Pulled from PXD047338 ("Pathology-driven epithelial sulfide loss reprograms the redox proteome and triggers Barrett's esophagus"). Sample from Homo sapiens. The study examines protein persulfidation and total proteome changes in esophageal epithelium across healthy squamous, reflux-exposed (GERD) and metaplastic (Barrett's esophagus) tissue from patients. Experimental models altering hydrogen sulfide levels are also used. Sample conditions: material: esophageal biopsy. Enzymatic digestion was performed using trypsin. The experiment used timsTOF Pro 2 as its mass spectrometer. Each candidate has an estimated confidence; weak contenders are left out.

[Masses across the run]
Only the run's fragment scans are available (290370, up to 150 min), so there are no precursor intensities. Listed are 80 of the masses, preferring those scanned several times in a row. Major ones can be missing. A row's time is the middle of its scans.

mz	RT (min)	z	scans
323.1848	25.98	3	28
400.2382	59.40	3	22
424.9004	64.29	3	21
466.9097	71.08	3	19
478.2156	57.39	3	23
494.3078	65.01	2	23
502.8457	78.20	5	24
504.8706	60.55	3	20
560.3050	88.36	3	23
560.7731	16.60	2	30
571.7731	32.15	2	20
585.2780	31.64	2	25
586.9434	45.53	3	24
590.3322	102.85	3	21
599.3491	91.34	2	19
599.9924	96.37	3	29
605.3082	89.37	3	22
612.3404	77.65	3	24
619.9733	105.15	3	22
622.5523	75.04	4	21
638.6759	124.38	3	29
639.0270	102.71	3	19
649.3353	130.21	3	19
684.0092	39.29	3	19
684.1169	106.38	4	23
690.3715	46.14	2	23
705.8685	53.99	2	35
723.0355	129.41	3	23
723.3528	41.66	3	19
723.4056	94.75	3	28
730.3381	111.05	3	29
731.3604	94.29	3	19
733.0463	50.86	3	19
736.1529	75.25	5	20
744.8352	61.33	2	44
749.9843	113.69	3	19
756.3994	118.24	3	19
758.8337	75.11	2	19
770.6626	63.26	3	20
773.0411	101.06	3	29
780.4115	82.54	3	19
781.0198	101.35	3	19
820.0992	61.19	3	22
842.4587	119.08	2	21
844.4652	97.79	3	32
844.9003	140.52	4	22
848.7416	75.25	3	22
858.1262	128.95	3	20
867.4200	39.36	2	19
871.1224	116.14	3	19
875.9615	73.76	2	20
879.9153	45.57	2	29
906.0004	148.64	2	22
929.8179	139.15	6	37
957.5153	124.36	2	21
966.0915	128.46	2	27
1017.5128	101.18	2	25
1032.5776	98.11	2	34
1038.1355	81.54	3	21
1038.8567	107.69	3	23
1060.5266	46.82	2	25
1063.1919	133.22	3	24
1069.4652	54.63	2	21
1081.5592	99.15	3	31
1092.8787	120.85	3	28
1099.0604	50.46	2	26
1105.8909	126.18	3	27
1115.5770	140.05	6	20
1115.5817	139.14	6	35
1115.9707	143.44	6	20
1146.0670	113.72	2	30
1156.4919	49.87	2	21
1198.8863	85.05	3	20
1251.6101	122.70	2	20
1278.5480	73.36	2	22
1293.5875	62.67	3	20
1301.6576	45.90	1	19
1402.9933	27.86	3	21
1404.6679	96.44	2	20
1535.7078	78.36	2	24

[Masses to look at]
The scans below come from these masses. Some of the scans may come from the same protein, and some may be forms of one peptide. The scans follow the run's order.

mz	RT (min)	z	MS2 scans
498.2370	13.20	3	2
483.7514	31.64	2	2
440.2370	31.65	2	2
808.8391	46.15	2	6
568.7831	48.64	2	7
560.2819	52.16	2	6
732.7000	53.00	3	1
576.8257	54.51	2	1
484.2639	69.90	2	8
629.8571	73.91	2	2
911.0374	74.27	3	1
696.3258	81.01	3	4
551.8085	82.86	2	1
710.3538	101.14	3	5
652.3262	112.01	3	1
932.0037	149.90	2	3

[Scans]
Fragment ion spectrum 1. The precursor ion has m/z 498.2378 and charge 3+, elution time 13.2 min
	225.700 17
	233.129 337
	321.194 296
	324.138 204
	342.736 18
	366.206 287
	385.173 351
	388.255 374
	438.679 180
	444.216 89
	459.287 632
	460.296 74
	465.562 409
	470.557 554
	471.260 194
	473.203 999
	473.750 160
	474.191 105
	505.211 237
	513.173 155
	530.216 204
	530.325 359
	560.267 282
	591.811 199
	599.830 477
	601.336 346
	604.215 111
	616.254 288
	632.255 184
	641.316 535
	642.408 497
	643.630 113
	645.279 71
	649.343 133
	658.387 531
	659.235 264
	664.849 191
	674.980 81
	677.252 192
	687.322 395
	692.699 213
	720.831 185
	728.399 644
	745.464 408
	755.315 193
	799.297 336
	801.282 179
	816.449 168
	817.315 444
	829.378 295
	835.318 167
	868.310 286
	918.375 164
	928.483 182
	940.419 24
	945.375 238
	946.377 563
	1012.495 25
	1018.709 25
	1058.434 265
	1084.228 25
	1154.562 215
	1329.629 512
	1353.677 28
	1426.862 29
Suggested sequence: EM[+15.9949]DREASQAALQK
Confidence: fairly confident, 90%
Source protein: Cocaine esterase (CES2, O00748)
Annotation: [(388.26, "y(3)"), (459.29, "y(4)"), (530.33, "y(5)"), (658.39, "y(6)"), (816.45, "y(8)"), (677.25, "b(5)"), (835.32, "b(7)"), (728.40, "y(7)-17"), (659.24, "b(5)-18"), (817.32, "b(7)-18"), (945.38, "b(8)-18"), (444.22, "int REAS")]

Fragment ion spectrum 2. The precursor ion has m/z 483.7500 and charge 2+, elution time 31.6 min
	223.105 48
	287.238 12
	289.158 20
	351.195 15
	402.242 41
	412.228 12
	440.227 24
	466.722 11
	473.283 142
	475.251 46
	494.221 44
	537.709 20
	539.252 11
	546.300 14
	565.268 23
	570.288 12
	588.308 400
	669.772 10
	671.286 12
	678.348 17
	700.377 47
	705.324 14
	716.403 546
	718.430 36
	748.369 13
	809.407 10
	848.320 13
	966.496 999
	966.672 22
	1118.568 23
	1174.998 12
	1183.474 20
Suggested sequence: SYKDAINR
Confidence: confident, 99%
Source protein: Desmoplakin (DSP, P15924)
Annotation: [(289.16, "y(2)"), (402.24, "y(3)"), (473.28, "y(4)"), (588.31, "y(5)"), (716.40, "y(6)"), (494.22, "b(4)"), (565.27, "b(5)"), (678.35, "b(6)"), (223.11, "a(2)"), (966.50, "prec")]

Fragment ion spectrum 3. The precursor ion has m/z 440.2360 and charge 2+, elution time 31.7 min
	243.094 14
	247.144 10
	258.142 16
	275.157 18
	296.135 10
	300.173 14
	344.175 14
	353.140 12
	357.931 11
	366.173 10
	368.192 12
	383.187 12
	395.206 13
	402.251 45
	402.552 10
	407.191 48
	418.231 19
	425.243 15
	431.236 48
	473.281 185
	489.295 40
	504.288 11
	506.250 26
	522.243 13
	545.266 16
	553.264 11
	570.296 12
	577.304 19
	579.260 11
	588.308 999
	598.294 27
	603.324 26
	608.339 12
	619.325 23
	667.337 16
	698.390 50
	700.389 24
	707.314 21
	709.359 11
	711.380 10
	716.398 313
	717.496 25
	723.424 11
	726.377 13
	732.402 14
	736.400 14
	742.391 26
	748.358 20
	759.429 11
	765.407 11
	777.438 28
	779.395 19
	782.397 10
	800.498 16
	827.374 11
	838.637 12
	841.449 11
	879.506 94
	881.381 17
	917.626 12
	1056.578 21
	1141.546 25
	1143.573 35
Against scan 2, the neutral mass is about 87.03 Da lighter. Shared peaks include that scan's y(4), y(5) and y(6). Moved by the same mass: that scan's b(4) to 407.19 (b(3) here).
Suggested sequence: YKDAINR
Confidence: confident, 98%
Source protein: Desmoplakin (DSP, P15924)
Annotation: [(473.28, "y(4)"), (588.31, "y(5)"), (716.40, "y(6)"), (407.19, "b(3)"), (570.30, "y(5)-18"), (698.39, "y(6)-18"), (344.18, "b(6)-18(2+)")]

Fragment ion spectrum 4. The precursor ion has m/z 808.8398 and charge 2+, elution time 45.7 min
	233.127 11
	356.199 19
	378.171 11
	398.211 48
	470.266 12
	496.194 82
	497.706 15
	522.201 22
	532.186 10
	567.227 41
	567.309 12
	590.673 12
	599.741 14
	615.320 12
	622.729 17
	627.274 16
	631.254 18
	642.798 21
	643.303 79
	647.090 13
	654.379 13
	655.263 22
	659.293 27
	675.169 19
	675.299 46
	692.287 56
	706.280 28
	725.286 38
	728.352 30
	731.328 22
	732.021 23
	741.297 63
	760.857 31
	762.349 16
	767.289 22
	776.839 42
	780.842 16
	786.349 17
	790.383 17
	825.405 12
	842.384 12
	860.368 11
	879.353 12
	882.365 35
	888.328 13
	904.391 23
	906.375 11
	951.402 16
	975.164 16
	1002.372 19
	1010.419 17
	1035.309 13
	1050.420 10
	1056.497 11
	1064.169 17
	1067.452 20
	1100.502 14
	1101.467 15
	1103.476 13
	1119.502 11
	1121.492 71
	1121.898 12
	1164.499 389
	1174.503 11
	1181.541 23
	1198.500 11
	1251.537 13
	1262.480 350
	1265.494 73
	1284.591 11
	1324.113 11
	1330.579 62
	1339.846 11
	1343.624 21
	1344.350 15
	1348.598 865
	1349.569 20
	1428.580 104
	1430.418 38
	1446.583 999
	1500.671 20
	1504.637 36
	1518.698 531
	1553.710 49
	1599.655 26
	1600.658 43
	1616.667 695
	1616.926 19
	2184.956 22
Suggested sequence: GLPSPYNM[+15.9949]SSAPGS[+79.9663]R
Confidence: fairly confident, 95%
Source protein: Desmoplakin (DSP, P15924)
Annotation: [(496.19, "y(4)"), (567.23, "y(5)"), (741.30, "y(7)"), (888.33, "y(8)"), (1002.37, "y(9)"), (1262.48, "y(11)"), (1446.58, "y(13)"), (615.32, "b(6)"), (1121.49, "b(11)"), (398.21, "y(4)-98"), (643.30, "y(7)-98"), (904.39, "y(9)-98"), (1067.45, "y(10)-98"), (1164.50, "y(11)-98"), (1251.54, "y(12)-98"), (1348.60, "y(13)-98"), (1428.58, "y(13)-18"), (1103.48, "b(11)-18"), (776.84, "prec-64(2+)"), (522.20, "int PYNM[+15.9949]")]

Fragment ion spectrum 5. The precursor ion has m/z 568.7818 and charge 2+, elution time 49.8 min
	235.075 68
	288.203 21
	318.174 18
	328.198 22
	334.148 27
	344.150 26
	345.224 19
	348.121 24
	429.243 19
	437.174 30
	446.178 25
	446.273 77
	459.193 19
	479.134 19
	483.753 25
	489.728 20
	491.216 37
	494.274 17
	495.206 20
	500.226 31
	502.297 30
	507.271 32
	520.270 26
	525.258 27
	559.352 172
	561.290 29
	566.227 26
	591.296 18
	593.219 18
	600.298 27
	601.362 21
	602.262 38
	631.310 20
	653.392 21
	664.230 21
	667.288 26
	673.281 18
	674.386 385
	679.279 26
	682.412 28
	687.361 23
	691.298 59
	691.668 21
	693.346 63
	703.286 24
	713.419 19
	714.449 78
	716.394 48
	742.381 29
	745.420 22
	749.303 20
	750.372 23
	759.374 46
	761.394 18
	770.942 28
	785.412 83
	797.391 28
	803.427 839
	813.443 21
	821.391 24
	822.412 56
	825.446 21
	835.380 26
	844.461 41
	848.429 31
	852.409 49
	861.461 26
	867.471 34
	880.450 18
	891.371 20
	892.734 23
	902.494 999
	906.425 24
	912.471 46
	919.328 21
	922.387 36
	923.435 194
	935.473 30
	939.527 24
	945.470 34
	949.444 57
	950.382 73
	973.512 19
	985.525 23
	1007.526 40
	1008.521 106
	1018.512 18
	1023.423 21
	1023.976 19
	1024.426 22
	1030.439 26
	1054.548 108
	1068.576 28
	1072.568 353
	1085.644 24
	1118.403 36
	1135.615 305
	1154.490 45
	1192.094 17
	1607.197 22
Suggested sequence: SM[+15.9949]VEDITGLR
Confidence: confident, 99%
Source protein: Desmoplakin (DSP, P15924)
Annotation: [(288.20, "y(2)"), (345.22, "y(3)"), (446.27, "y(4)"), (559.35, "y(5)"), (674.39, "y(6)"), (803.43, "y(7)"), (902.49, "y(8)"), (235.08, "b(2)"), (691.30, "b(6)"), (328.20, "y(3)-17"), (429.24, "y(4)-17"), (785.41, "y(7)-18"), (673.28, "b(6)-18")]

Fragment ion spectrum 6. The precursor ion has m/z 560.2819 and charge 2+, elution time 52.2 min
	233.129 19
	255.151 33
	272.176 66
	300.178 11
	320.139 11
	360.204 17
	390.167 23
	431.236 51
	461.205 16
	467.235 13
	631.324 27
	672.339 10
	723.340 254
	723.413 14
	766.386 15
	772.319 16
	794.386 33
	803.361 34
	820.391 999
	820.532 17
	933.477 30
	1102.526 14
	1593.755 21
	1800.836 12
Suggested sequence: WLPYEAGQR
Confidence: confident, 99%
Source protein: Desmoplakin (DSP, P15924)
Annotation: [(360.20, "y(3)"), (431.24, "y(4)"), (723.34, "y(6)"), (820.39, "y(7)"), (933.48, "y(8)"), (467.24, "y(8)(2+)"), (803.36, "y(7)-17"), (272.18, "a(2)"), (390.17, "int PYE"), (461.21, "int PYEA")]

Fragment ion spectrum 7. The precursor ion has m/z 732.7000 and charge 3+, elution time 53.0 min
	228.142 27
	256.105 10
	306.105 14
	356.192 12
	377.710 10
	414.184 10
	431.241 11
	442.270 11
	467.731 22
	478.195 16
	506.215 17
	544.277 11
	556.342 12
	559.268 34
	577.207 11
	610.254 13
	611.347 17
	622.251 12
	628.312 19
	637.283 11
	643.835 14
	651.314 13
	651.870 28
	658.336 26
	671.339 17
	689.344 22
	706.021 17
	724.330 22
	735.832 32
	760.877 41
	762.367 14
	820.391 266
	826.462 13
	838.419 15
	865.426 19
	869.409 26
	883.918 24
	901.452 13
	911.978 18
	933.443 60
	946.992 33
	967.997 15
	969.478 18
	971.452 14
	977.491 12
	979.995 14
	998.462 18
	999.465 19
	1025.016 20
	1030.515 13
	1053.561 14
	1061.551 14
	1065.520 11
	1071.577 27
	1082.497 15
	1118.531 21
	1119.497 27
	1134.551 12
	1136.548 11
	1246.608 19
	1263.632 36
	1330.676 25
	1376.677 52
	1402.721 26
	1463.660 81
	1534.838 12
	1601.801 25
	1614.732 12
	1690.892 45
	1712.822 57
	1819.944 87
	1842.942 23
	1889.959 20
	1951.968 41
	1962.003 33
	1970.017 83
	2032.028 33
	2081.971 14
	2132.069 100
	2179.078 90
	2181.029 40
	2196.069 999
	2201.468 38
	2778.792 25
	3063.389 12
Suggested sequence: M[+15.9949]SAAEAVKEKW[+15.9949]LPYEAGQR
Confidence: tentative, 40%
Alternative assignments: something else (tentative, 60%)
Source protein: Desmoplakin (DSP, P15924), if the peptide is right
Annotation: [(431.24, "y(4)"), (820.39, "y(7)"), (1263.63, "y(10)"), (1690.89, "y(14)"), (1819.94, "y(15)"), (1962.00, "y(17)"), (1025.02, "y(18)(2+)"), (933.44, "b(9)"), (1376.68, "b(12)"), (1118.53, "y(9)-17"), (559.27, "y(9)-18(2+)"), (1246.61, "y(10)-17"), (901.45, "y(15)-18(2+)"), (2032.03, "y(18)-17"), (2196.07, "prec")]

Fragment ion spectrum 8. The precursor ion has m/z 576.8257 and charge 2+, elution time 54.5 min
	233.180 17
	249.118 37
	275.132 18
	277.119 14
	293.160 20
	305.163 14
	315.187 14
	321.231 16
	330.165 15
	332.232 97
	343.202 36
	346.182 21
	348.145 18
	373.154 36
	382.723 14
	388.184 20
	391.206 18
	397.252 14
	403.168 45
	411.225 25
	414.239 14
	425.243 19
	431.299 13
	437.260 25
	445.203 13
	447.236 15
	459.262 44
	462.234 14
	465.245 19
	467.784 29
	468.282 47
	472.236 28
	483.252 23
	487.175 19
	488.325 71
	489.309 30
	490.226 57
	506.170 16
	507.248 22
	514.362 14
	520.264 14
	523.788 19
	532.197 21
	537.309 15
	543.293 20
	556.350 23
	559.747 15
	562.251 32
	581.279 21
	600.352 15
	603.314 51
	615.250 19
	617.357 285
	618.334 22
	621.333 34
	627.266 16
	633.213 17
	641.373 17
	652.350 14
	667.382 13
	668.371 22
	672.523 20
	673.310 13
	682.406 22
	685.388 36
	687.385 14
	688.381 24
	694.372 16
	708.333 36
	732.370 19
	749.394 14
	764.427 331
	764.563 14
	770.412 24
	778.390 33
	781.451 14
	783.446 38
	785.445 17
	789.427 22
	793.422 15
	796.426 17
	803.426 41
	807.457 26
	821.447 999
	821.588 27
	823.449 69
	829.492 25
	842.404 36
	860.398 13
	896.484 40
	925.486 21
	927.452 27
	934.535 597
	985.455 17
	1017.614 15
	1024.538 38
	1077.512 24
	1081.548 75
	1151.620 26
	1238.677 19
Suggested sequence: AFIGFEGVKGK
Confidence: confident, 99%
Source protein: Desmoplakin (DSP, P15924)
Annotation: [(332.23, "y(3)"), (431.30, "y(4)"), (488.33, "y(5)"), (617.36, "y(6)"), (764.43, "y(7)"), (382.72, "y(7)(2+)"), (821.45, "y(8)"), (411.23, "y(8)(2+)"), (934.54, "y(9)"), (803.43, "y(8)-18"), (459.26, "y(9)-17(2+)"), (277.12, "int FE")]

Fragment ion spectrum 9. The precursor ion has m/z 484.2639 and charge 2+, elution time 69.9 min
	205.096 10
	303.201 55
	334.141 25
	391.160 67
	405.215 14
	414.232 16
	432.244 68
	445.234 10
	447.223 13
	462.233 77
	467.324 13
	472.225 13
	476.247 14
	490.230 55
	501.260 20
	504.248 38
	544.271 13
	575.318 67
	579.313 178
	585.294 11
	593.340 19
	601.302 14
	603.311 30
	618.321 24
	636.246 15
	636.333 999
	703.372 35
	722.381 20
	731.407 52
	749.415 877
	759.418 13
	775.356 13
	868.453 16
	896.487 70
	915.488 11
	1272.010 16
Compared with scan 8, this peptide measures about 185.12 Da lighter. Moved by the same mass: scan 8's y(5) to 303.20 (y(3) here), y(6) to 432.24 (y(4) here), y(7) to 579.31 (y(5) here), y(8) to 636.33 (y(6) here), y(9) to 749.42 (y(7) here).
Suggested sequence: AFIGFEGVK
Confidence: confident, 99%
Source protein: Desmoplakin (DSP, P15924)
Annotation: [(303.20, "y(3)"), (432.24, "y(4)"), (579.31, "y(5)"), (636.33, "y(6)"), (749.42, "y(7)"), (896.49, "y(8)"), (414.23, "y(4)-18"), (618.32, "y(6)-18"), (731.41, "y(7)-18"), (205.10, "int GF"), (334.14, "int GFE"), (391.16, "int GFEG"), (447.22, "int IGFE")]

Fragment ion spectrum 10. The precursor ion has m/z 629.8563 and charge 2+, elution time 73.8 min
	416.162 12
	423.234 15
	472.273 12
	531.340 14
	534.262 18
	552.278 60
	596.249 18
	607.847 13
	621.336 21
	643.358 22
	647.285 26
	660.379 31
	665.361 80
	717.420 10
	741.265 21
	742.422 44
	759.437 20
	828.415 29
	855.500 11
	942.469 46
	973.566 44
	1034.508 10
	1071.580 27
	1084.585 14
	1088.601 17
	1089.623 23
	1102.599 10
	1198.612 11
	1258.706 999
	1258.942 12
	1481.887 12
Suggested sequence: GLDTLVESIRR
Confidence: confident, 99%
Source protein: B-cell lymphoma/leukemia 10 (BCL10, O95999)
Annotation: [(531.34, "y(4)"), (660.38, "y(5)"), (759.44, "y(6)"), (973.57, "y(8)"), (1088.60, "y(9)"), (1084.59, "b(10)"), (643.36, "y(5)-17"), (742.42, "y(6)-17"), (855.50, "y(7)-17"), (1071.58, "y(9)-17"), (621.34, "prec-17(2+)"), (1258.71, "prec")]

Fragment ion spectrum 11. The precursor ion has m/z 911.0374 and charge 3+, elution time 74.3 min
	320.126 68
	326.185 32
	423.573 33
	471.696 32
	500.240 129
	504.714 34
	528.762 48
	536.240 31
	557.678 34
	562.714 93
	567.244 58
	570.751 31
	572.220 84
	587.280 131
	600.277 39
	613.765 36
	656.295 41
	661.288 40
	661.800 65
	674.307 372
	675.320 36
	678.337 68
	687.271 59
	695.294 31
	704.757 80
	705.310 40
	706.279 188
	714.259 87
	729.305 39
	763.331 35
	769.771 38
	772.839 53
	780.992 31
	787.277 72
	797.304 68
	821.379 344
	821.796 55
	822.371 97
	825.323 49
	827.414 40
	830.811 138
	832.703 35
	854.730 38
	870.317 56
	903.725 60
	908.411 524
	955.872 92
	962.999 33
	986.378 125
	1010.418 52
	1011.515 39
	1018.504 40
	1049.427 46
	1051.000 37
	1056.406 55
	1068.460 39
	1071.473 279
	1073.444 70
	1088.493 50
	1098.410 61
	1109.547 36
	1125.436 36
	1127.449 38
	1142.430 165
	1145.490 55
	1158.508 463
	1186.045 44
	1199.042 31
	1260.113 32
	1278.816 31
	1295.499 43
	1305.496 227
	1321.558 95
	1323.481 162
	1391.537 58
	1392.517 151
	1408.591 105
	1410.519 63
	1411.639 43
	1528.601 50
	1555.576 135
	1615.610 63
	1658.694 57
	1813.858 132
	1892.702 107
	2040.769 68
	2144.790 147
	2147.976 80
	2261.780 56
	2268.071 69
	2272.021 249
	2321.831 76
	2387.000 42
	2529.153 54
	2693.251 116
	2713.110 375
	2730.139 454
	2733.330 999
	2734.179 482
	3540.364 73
Suggested sequence: RGS[+79.9663]FDATGNSSYSYSYSFSSSSIGH
Confidence: fairly confident, 90%
Source protein: Desmoplakin (DSP, P15924)
Annotation: [(326.19, "y(3)"), (500.24, "y(5)"), (587.28, "y(6)"), (674.31, "y(7)"), (821.38, "y(8)"), (908.41, "y(9)"), (1071.47, "y(10)"), (536.24, "y(10)(2+)"), (1158.51, "y(11)"), (1321.56, "y(12)"), (661.29, "y(12)(2+)"), (1408.59, "y(13)"), (1658.69, "y(15)"), (714.26, "b(6)"), (986.38, "b(9)"), (1323.48, "b(12)"), (1410.52, "b(13)"), (830.81, "b(15)(2+)"), (955.87, "b(17)(2+)"), (2144.79, "b(19)"), (656.30, "y(7)-18"), (570.75, "y(11)-18(2+)"), (797.30, "b(7)-18"), (1142.43, "b(11)-18"), (572.22, "b(11)-17(2+)"), (1305.50, "b(12)-18"), (1392.52, "b(13)-18"), (1555.58, "b(14)-18"), (821.80, "b(15)-18(2+)"), (1892.70, "b(17)-18"), (2040.77, "b(18)-17"), (1295.50, "a(12)")]

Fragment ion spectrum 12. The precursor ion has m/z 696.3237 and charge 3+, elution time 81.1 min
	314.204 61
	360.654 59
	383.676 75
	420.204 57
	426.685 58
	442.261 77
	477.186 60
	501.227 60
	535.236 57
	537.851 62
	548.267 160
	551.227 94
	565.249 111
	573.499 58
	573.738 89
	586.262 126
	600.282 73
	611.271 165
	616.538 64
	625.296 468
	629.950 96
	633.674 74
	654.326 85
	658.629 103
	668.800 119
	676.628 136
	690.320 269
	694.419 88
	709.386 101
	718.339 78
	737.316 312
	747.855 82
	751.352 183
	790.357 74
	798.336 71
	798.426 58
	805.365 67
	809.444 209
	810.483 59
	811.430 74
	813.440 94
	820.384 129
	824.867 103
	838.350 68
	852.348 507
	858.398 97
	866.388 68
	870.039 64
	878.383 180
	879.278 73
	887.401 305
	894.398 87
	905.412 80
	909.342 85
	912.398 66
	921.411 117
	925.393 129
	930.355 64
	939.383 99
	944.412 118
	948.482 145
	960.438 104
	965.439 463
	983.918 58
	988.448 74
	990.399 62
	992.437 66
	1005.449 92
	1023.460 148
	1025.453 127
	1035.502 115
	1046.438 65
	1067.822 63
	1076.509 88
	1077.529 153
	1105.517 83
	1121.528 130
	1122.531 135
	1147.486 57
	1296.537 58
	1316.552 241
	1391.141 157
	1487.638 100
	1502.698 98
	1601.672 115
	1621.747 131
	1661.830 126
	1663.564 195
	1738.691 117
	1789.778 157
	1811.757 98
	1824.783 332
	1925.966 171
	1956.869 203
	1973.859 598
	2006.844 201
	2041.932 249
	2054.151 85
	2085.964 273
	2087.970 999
Suggested sequence: LSLQDAVSQGVIDQDM[+15.9949]ATR, carrying an aluminium ion in place of three protons (+23.958 Da) at an undetermined site
Confidence: fairly confident, 90%
Source protein: Desmoplakin (DSP, P15924)
Annotation: [(737.32, "y(6)"), (852.35, "y(7)"), (426.69, "y(7)(2+)"), (965.44, "y(8)"), (1121.53, "y(10)"), (625.30, "y(11)(2+)"), (668.80, "y(12)(2+)"), (718.34, "y(13)(2+)"), (887.40, "y(16)(2+)"), (1973.86, "y(18)"), (658.63, "y(18)(3+)"), (314.20, "b(3)"), (442.26, "b(4)"), (751.35, "b(7)"), (1023.46, "b(10)"), (1122.53, "b(11)"), (360.65, "y(6)-17(2+)"), (878.38, "y(16)-18(2+)"), (1956.87, "y(18)-17"), (820.38, "b(8)-18"), (1005.45, "b(10)-18"), (1105.52, "b(11)-17"), (690.32, "prec-18(3+)")]

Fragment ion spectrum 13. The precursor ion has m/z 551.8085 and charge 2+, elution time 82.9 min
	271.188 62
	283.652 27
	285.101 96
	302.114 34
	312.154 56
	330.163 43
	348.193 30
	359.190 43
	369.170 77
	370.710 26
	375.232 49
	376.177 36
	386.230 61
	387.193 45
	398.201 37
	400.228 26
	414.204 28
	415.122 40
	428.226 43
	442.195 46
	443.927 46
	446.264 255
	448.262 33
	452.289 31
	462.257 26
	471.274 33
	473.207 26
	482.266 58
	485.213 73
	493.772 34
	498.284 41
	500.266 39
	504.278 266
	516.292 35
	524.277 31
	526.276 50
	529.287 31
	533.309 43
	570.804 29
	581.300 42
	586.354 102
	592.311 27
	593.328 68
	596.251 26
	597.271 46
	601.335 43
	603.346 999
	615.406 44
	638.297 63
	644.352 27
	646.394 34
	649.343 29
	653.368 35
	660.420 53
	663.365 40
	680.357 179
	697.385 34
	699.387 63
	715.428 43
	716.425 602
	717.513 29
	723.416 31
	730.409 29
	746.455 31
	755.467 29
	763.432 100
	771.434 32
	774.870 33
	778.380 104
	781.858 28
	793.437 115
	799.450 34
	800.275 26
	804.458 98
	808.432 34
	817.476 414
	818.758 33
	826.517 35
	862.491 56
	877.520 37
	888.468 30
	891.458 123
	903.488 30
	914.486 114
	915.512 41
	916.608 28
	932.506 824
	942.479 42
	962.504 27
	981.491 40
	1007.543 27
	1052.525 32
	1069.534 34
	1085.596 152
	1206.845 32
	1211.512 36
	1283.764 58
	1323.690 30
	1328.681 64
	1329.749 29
Relative to scan 10, the neutral mass is about 156.10 Da lighter. Moved by the same mass: scan 10's y(5) to 504.28 (y(4) here), y(6) to 603.35 (y(5) here), y(8) to 817.48 (y(7) here), y(9) to 932.51 (y(8) here).
Suggested sequence: GLDTLVESIR
Confidence: confident, 99%
Source protein: B-cell lymphoma/leukemia 10 (BCL10, O95999)
Annotation: [(375.23, "y(3)"), (504.28, "y(4)"), (603.35, "y(5)"), (716.43, "y(6)"), (817.48, "y(7)"), (932.51, "y(8)"), (387.19, "b(4)"), (500.27, "b(5)"), (914.49, "y(8)-18"), (369.17, "b(4)-18"), (482.27, "b(5)-18"), (359.19, "a(4)"), (312.15, "int LDT-18"), (330.16, "int LDT")]

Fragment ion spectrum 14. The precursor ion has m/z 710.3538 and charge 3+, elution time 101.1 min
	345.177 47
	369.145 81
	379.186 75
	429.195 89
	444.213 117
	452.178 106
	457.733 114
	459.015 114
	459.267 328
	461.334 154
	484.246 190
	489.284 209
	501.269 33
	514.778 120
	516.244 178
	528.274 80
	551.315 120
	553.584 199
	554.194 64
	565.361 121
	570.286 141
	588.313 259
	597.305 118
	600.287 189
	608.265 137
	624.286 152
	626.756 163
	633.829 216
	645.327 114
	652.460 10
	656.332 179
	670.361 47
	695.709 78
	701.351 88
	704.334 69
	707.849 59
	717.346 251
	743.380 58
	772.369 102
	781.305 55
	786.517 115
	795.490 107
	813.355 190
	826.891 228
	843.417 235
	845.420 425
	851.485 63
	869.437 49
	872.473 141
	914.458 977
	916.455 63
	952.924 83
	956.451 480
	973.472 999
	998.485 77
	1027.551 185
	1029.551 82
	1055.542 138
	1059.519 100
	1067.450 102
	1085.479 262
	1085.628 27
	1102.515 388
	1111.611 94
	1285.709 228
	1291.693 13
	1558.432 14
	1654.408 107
Suggested sequence: TPM[+15.9949]GIVLDALEQQEEGINR
Confidence: confident, 99%
Source protein: PRA1 family protein 3 (ARL6IP5, O75915)
Annotation: [(459.27, "y(4)"), (588.31, "y(5)"), (717.35, "y(6)"), (845.42, "y(7)"), (973.47, "y(8)"), (1102.52, "y(9)"), (516.24, "b(5)"), (843.42, "b(8)"), (914.46, "b(9)"), (1027.55, "b(10)"), (956.45, "y(8)-17"), (1085.48, "y(9)-17"), (551.32, "b(6)-64"), (597.31, "b(6)-18"), (429.20, "int DALE")]

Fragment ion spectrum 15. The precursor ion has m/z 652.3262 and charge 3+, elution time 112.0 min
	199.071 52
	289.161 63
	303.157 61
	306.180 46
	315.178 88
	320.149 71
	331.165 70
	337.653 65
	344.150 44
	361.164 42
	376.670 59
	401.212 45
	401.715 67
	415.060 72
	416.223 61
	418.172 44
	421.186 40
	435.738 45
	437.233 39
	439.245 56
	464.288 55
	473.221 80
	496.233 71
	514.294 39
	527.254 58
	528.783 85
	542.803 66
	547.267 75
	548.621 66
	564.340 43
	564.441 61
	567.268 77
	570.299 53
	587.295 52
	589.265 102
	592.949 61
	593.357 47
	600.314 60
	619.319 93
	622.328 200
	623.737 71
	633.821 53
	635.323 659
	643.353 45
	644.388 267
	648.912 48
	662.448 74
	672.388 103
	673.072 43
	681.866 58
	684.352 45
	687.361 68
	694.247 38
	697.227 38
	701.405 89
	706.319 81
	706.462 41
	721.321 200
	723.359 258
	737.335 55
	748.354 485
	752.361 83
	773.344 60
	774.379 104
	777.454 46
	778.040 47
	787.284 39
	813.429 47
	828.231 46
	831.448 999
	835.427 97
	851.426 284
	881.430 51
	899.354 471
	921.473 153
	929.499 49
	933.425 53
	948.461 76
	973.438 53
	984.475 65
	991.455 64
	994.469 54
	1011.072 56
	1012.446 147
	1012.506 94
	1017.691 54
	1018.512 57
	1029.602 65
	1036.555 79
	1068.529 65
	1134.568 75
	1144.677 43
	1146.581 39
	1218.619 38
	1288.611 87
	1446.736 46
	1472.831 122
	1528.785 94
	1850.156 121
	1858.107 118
Suggested sequence: EM[+15.9949]AM[+15.9949]LIAQALQTINYGR
Confidence: fairly confident, 85%
Alternative assignments: something else (doubtful, 15%)
Source protein: Inositol monophosphatase 2 (IMPA2, O14732)
Annotation: [(622.33, "y(5)"), (851.43, "y(7)"), (721.32, "b(6)"), (991.46, "b(9)"), (1446.74, "b(13)"), (303.16, "y(5)-17(2+)"), (1018.51, "y(9)-17"), (1146.58, "y(10)-17"), (973.44, "b(9)-18")]

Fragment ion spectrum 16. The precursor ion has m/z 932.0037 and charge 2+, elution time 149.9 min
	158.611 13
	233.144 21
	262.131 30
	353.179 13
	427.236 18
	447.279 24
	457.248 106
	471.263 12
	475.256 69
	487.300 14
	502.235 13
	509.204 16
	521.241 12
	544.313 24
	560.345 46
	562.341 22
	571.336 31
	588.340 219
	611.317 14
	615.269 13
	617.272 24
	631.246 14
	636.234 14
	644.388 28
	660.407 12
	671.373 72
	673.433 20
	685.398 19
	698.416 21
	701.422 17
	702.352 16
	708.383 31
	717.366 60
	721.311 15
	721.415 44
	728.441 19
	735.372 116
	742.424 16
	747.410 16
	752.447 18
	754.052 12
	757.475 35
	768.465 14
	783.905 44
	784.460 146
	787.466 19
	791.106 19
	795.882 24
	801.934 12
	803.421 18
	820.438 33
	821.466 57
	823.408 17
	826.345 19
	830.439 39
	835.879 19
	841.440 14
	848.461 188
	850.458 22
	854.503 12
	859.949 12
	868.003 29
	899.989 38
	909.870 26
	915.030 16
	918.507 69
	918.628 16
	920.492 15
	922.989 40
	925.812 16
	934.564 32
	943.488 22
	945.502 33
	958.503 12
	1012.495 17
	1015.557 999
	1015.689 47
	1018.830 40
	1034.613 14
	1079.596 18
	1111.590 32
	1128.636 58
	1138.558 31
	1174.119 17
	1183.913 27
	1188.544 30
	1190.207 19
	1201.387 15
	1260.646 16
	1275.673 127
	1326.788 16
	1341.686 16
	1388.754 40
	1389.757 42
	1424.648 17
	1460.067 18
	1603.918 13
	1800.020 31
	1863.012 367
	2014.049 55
Suggested sequence: M[+15.9949]LTLLM[+15.9949]LPPTFGDLLR
Confidence: fairly confident, 90%
Source protein: Cocaine esterase (CES2, O00748)
Annotation: [(821.47, "y(7)"), (918.51, "y(8)"), (1015.56, "y(9)"), (1128.64, "y(10)"), (1275.67, "y(11)"), (1388.75, "y(12)"), (801.93, "y(14)(2+)"), (475.26, "b(4)"), (588.34, "b(5)"), (735.37, "b(6)"), (848.46, "b(7)"), (945.50, "b(8)"), (742.42, "y(13)-18(2+)"), (457.25, "b(4)-18"), (671.37, "b(6)-64"), (717.37, "b(6)-18"), (784.46, "b(7)-64"), (830.44, "b(7)-18"), (560.35, "a(5)"), (922.99, "prec-18(2+)"), (1863.01, "prec"), (471.26, "int LM[+15.9949]LP"), (1389.76, "y(12) 13C")]

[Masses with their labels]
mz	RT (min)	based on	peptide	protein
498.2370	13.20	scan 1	EM[+15.9949]DREASQAALQK	CES2
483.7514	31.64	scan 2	SYKDAINR	DSP
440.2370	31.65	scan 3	YKDAINR	DSP
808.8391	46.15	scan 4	GLPSPYNM[+15.9949]SSAPGS[+79.9663]R	DSP
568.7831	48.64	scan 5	SM[+15.9949]VEDITGLR	DSP
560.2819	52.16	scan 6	WLPYEAGQR	DSP
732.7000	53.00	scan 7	M[+15.9949]SAAEAVKEKW[+15.9949]LPYEAGQR (only a guess)	DSP, if the peptide is right
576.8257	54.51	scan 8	AFIGFEGVKGK	DSP
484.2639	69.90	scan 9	AFIGFEGVK	DSP
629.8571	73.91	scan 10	GLDTLVESIRR	BCL10
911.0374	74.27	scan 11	RGS[+79.9663]FDATGNSSYSYSYSFSSSSIGH	DSP
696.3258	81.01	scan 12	LSLQDAVSQGVIDQDM[+15.9949]ATR with an aluminium ion in place of three protons (+23.958 Da) (unlocalised)	DSP
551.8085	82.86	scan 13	GLDTLVESIR	BCL10
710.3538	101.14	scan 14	TPM[+15.9949]GIVLDALEQQEEGINR	ARL6IP5
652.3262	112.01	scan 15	EM[+15.9949]AM[+15.9949]LIAQALQTINYGR	IMPA2
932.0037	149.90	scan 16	M[+15.9949]LTLLM[+15.9949]LPPTFGDLLR	CES2

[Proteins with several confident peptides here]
- Scans 1 and 16: 2 peptides of Cocaine esterase (CES2, O00748). These scans cover residues 362-390 of its 559 residues.
- Scans 2, 3, 4, 5, 6, 8, 9, 11 and 12: 9 peptides of Desmoplakin (DSP, P15924). These scans cover residues 2669-2687, 2694-2704, 2717-2725, 2784-2801, 2812-2826 and 2847-2871 of its 2871 residues. Scan 7 may belong here too.
- Scans 10 and 13: 2 peptides of B-cell lymphoma/leukemia 10 (BCL10, O95999). These scans cover residues 78-88 of its 233 residues.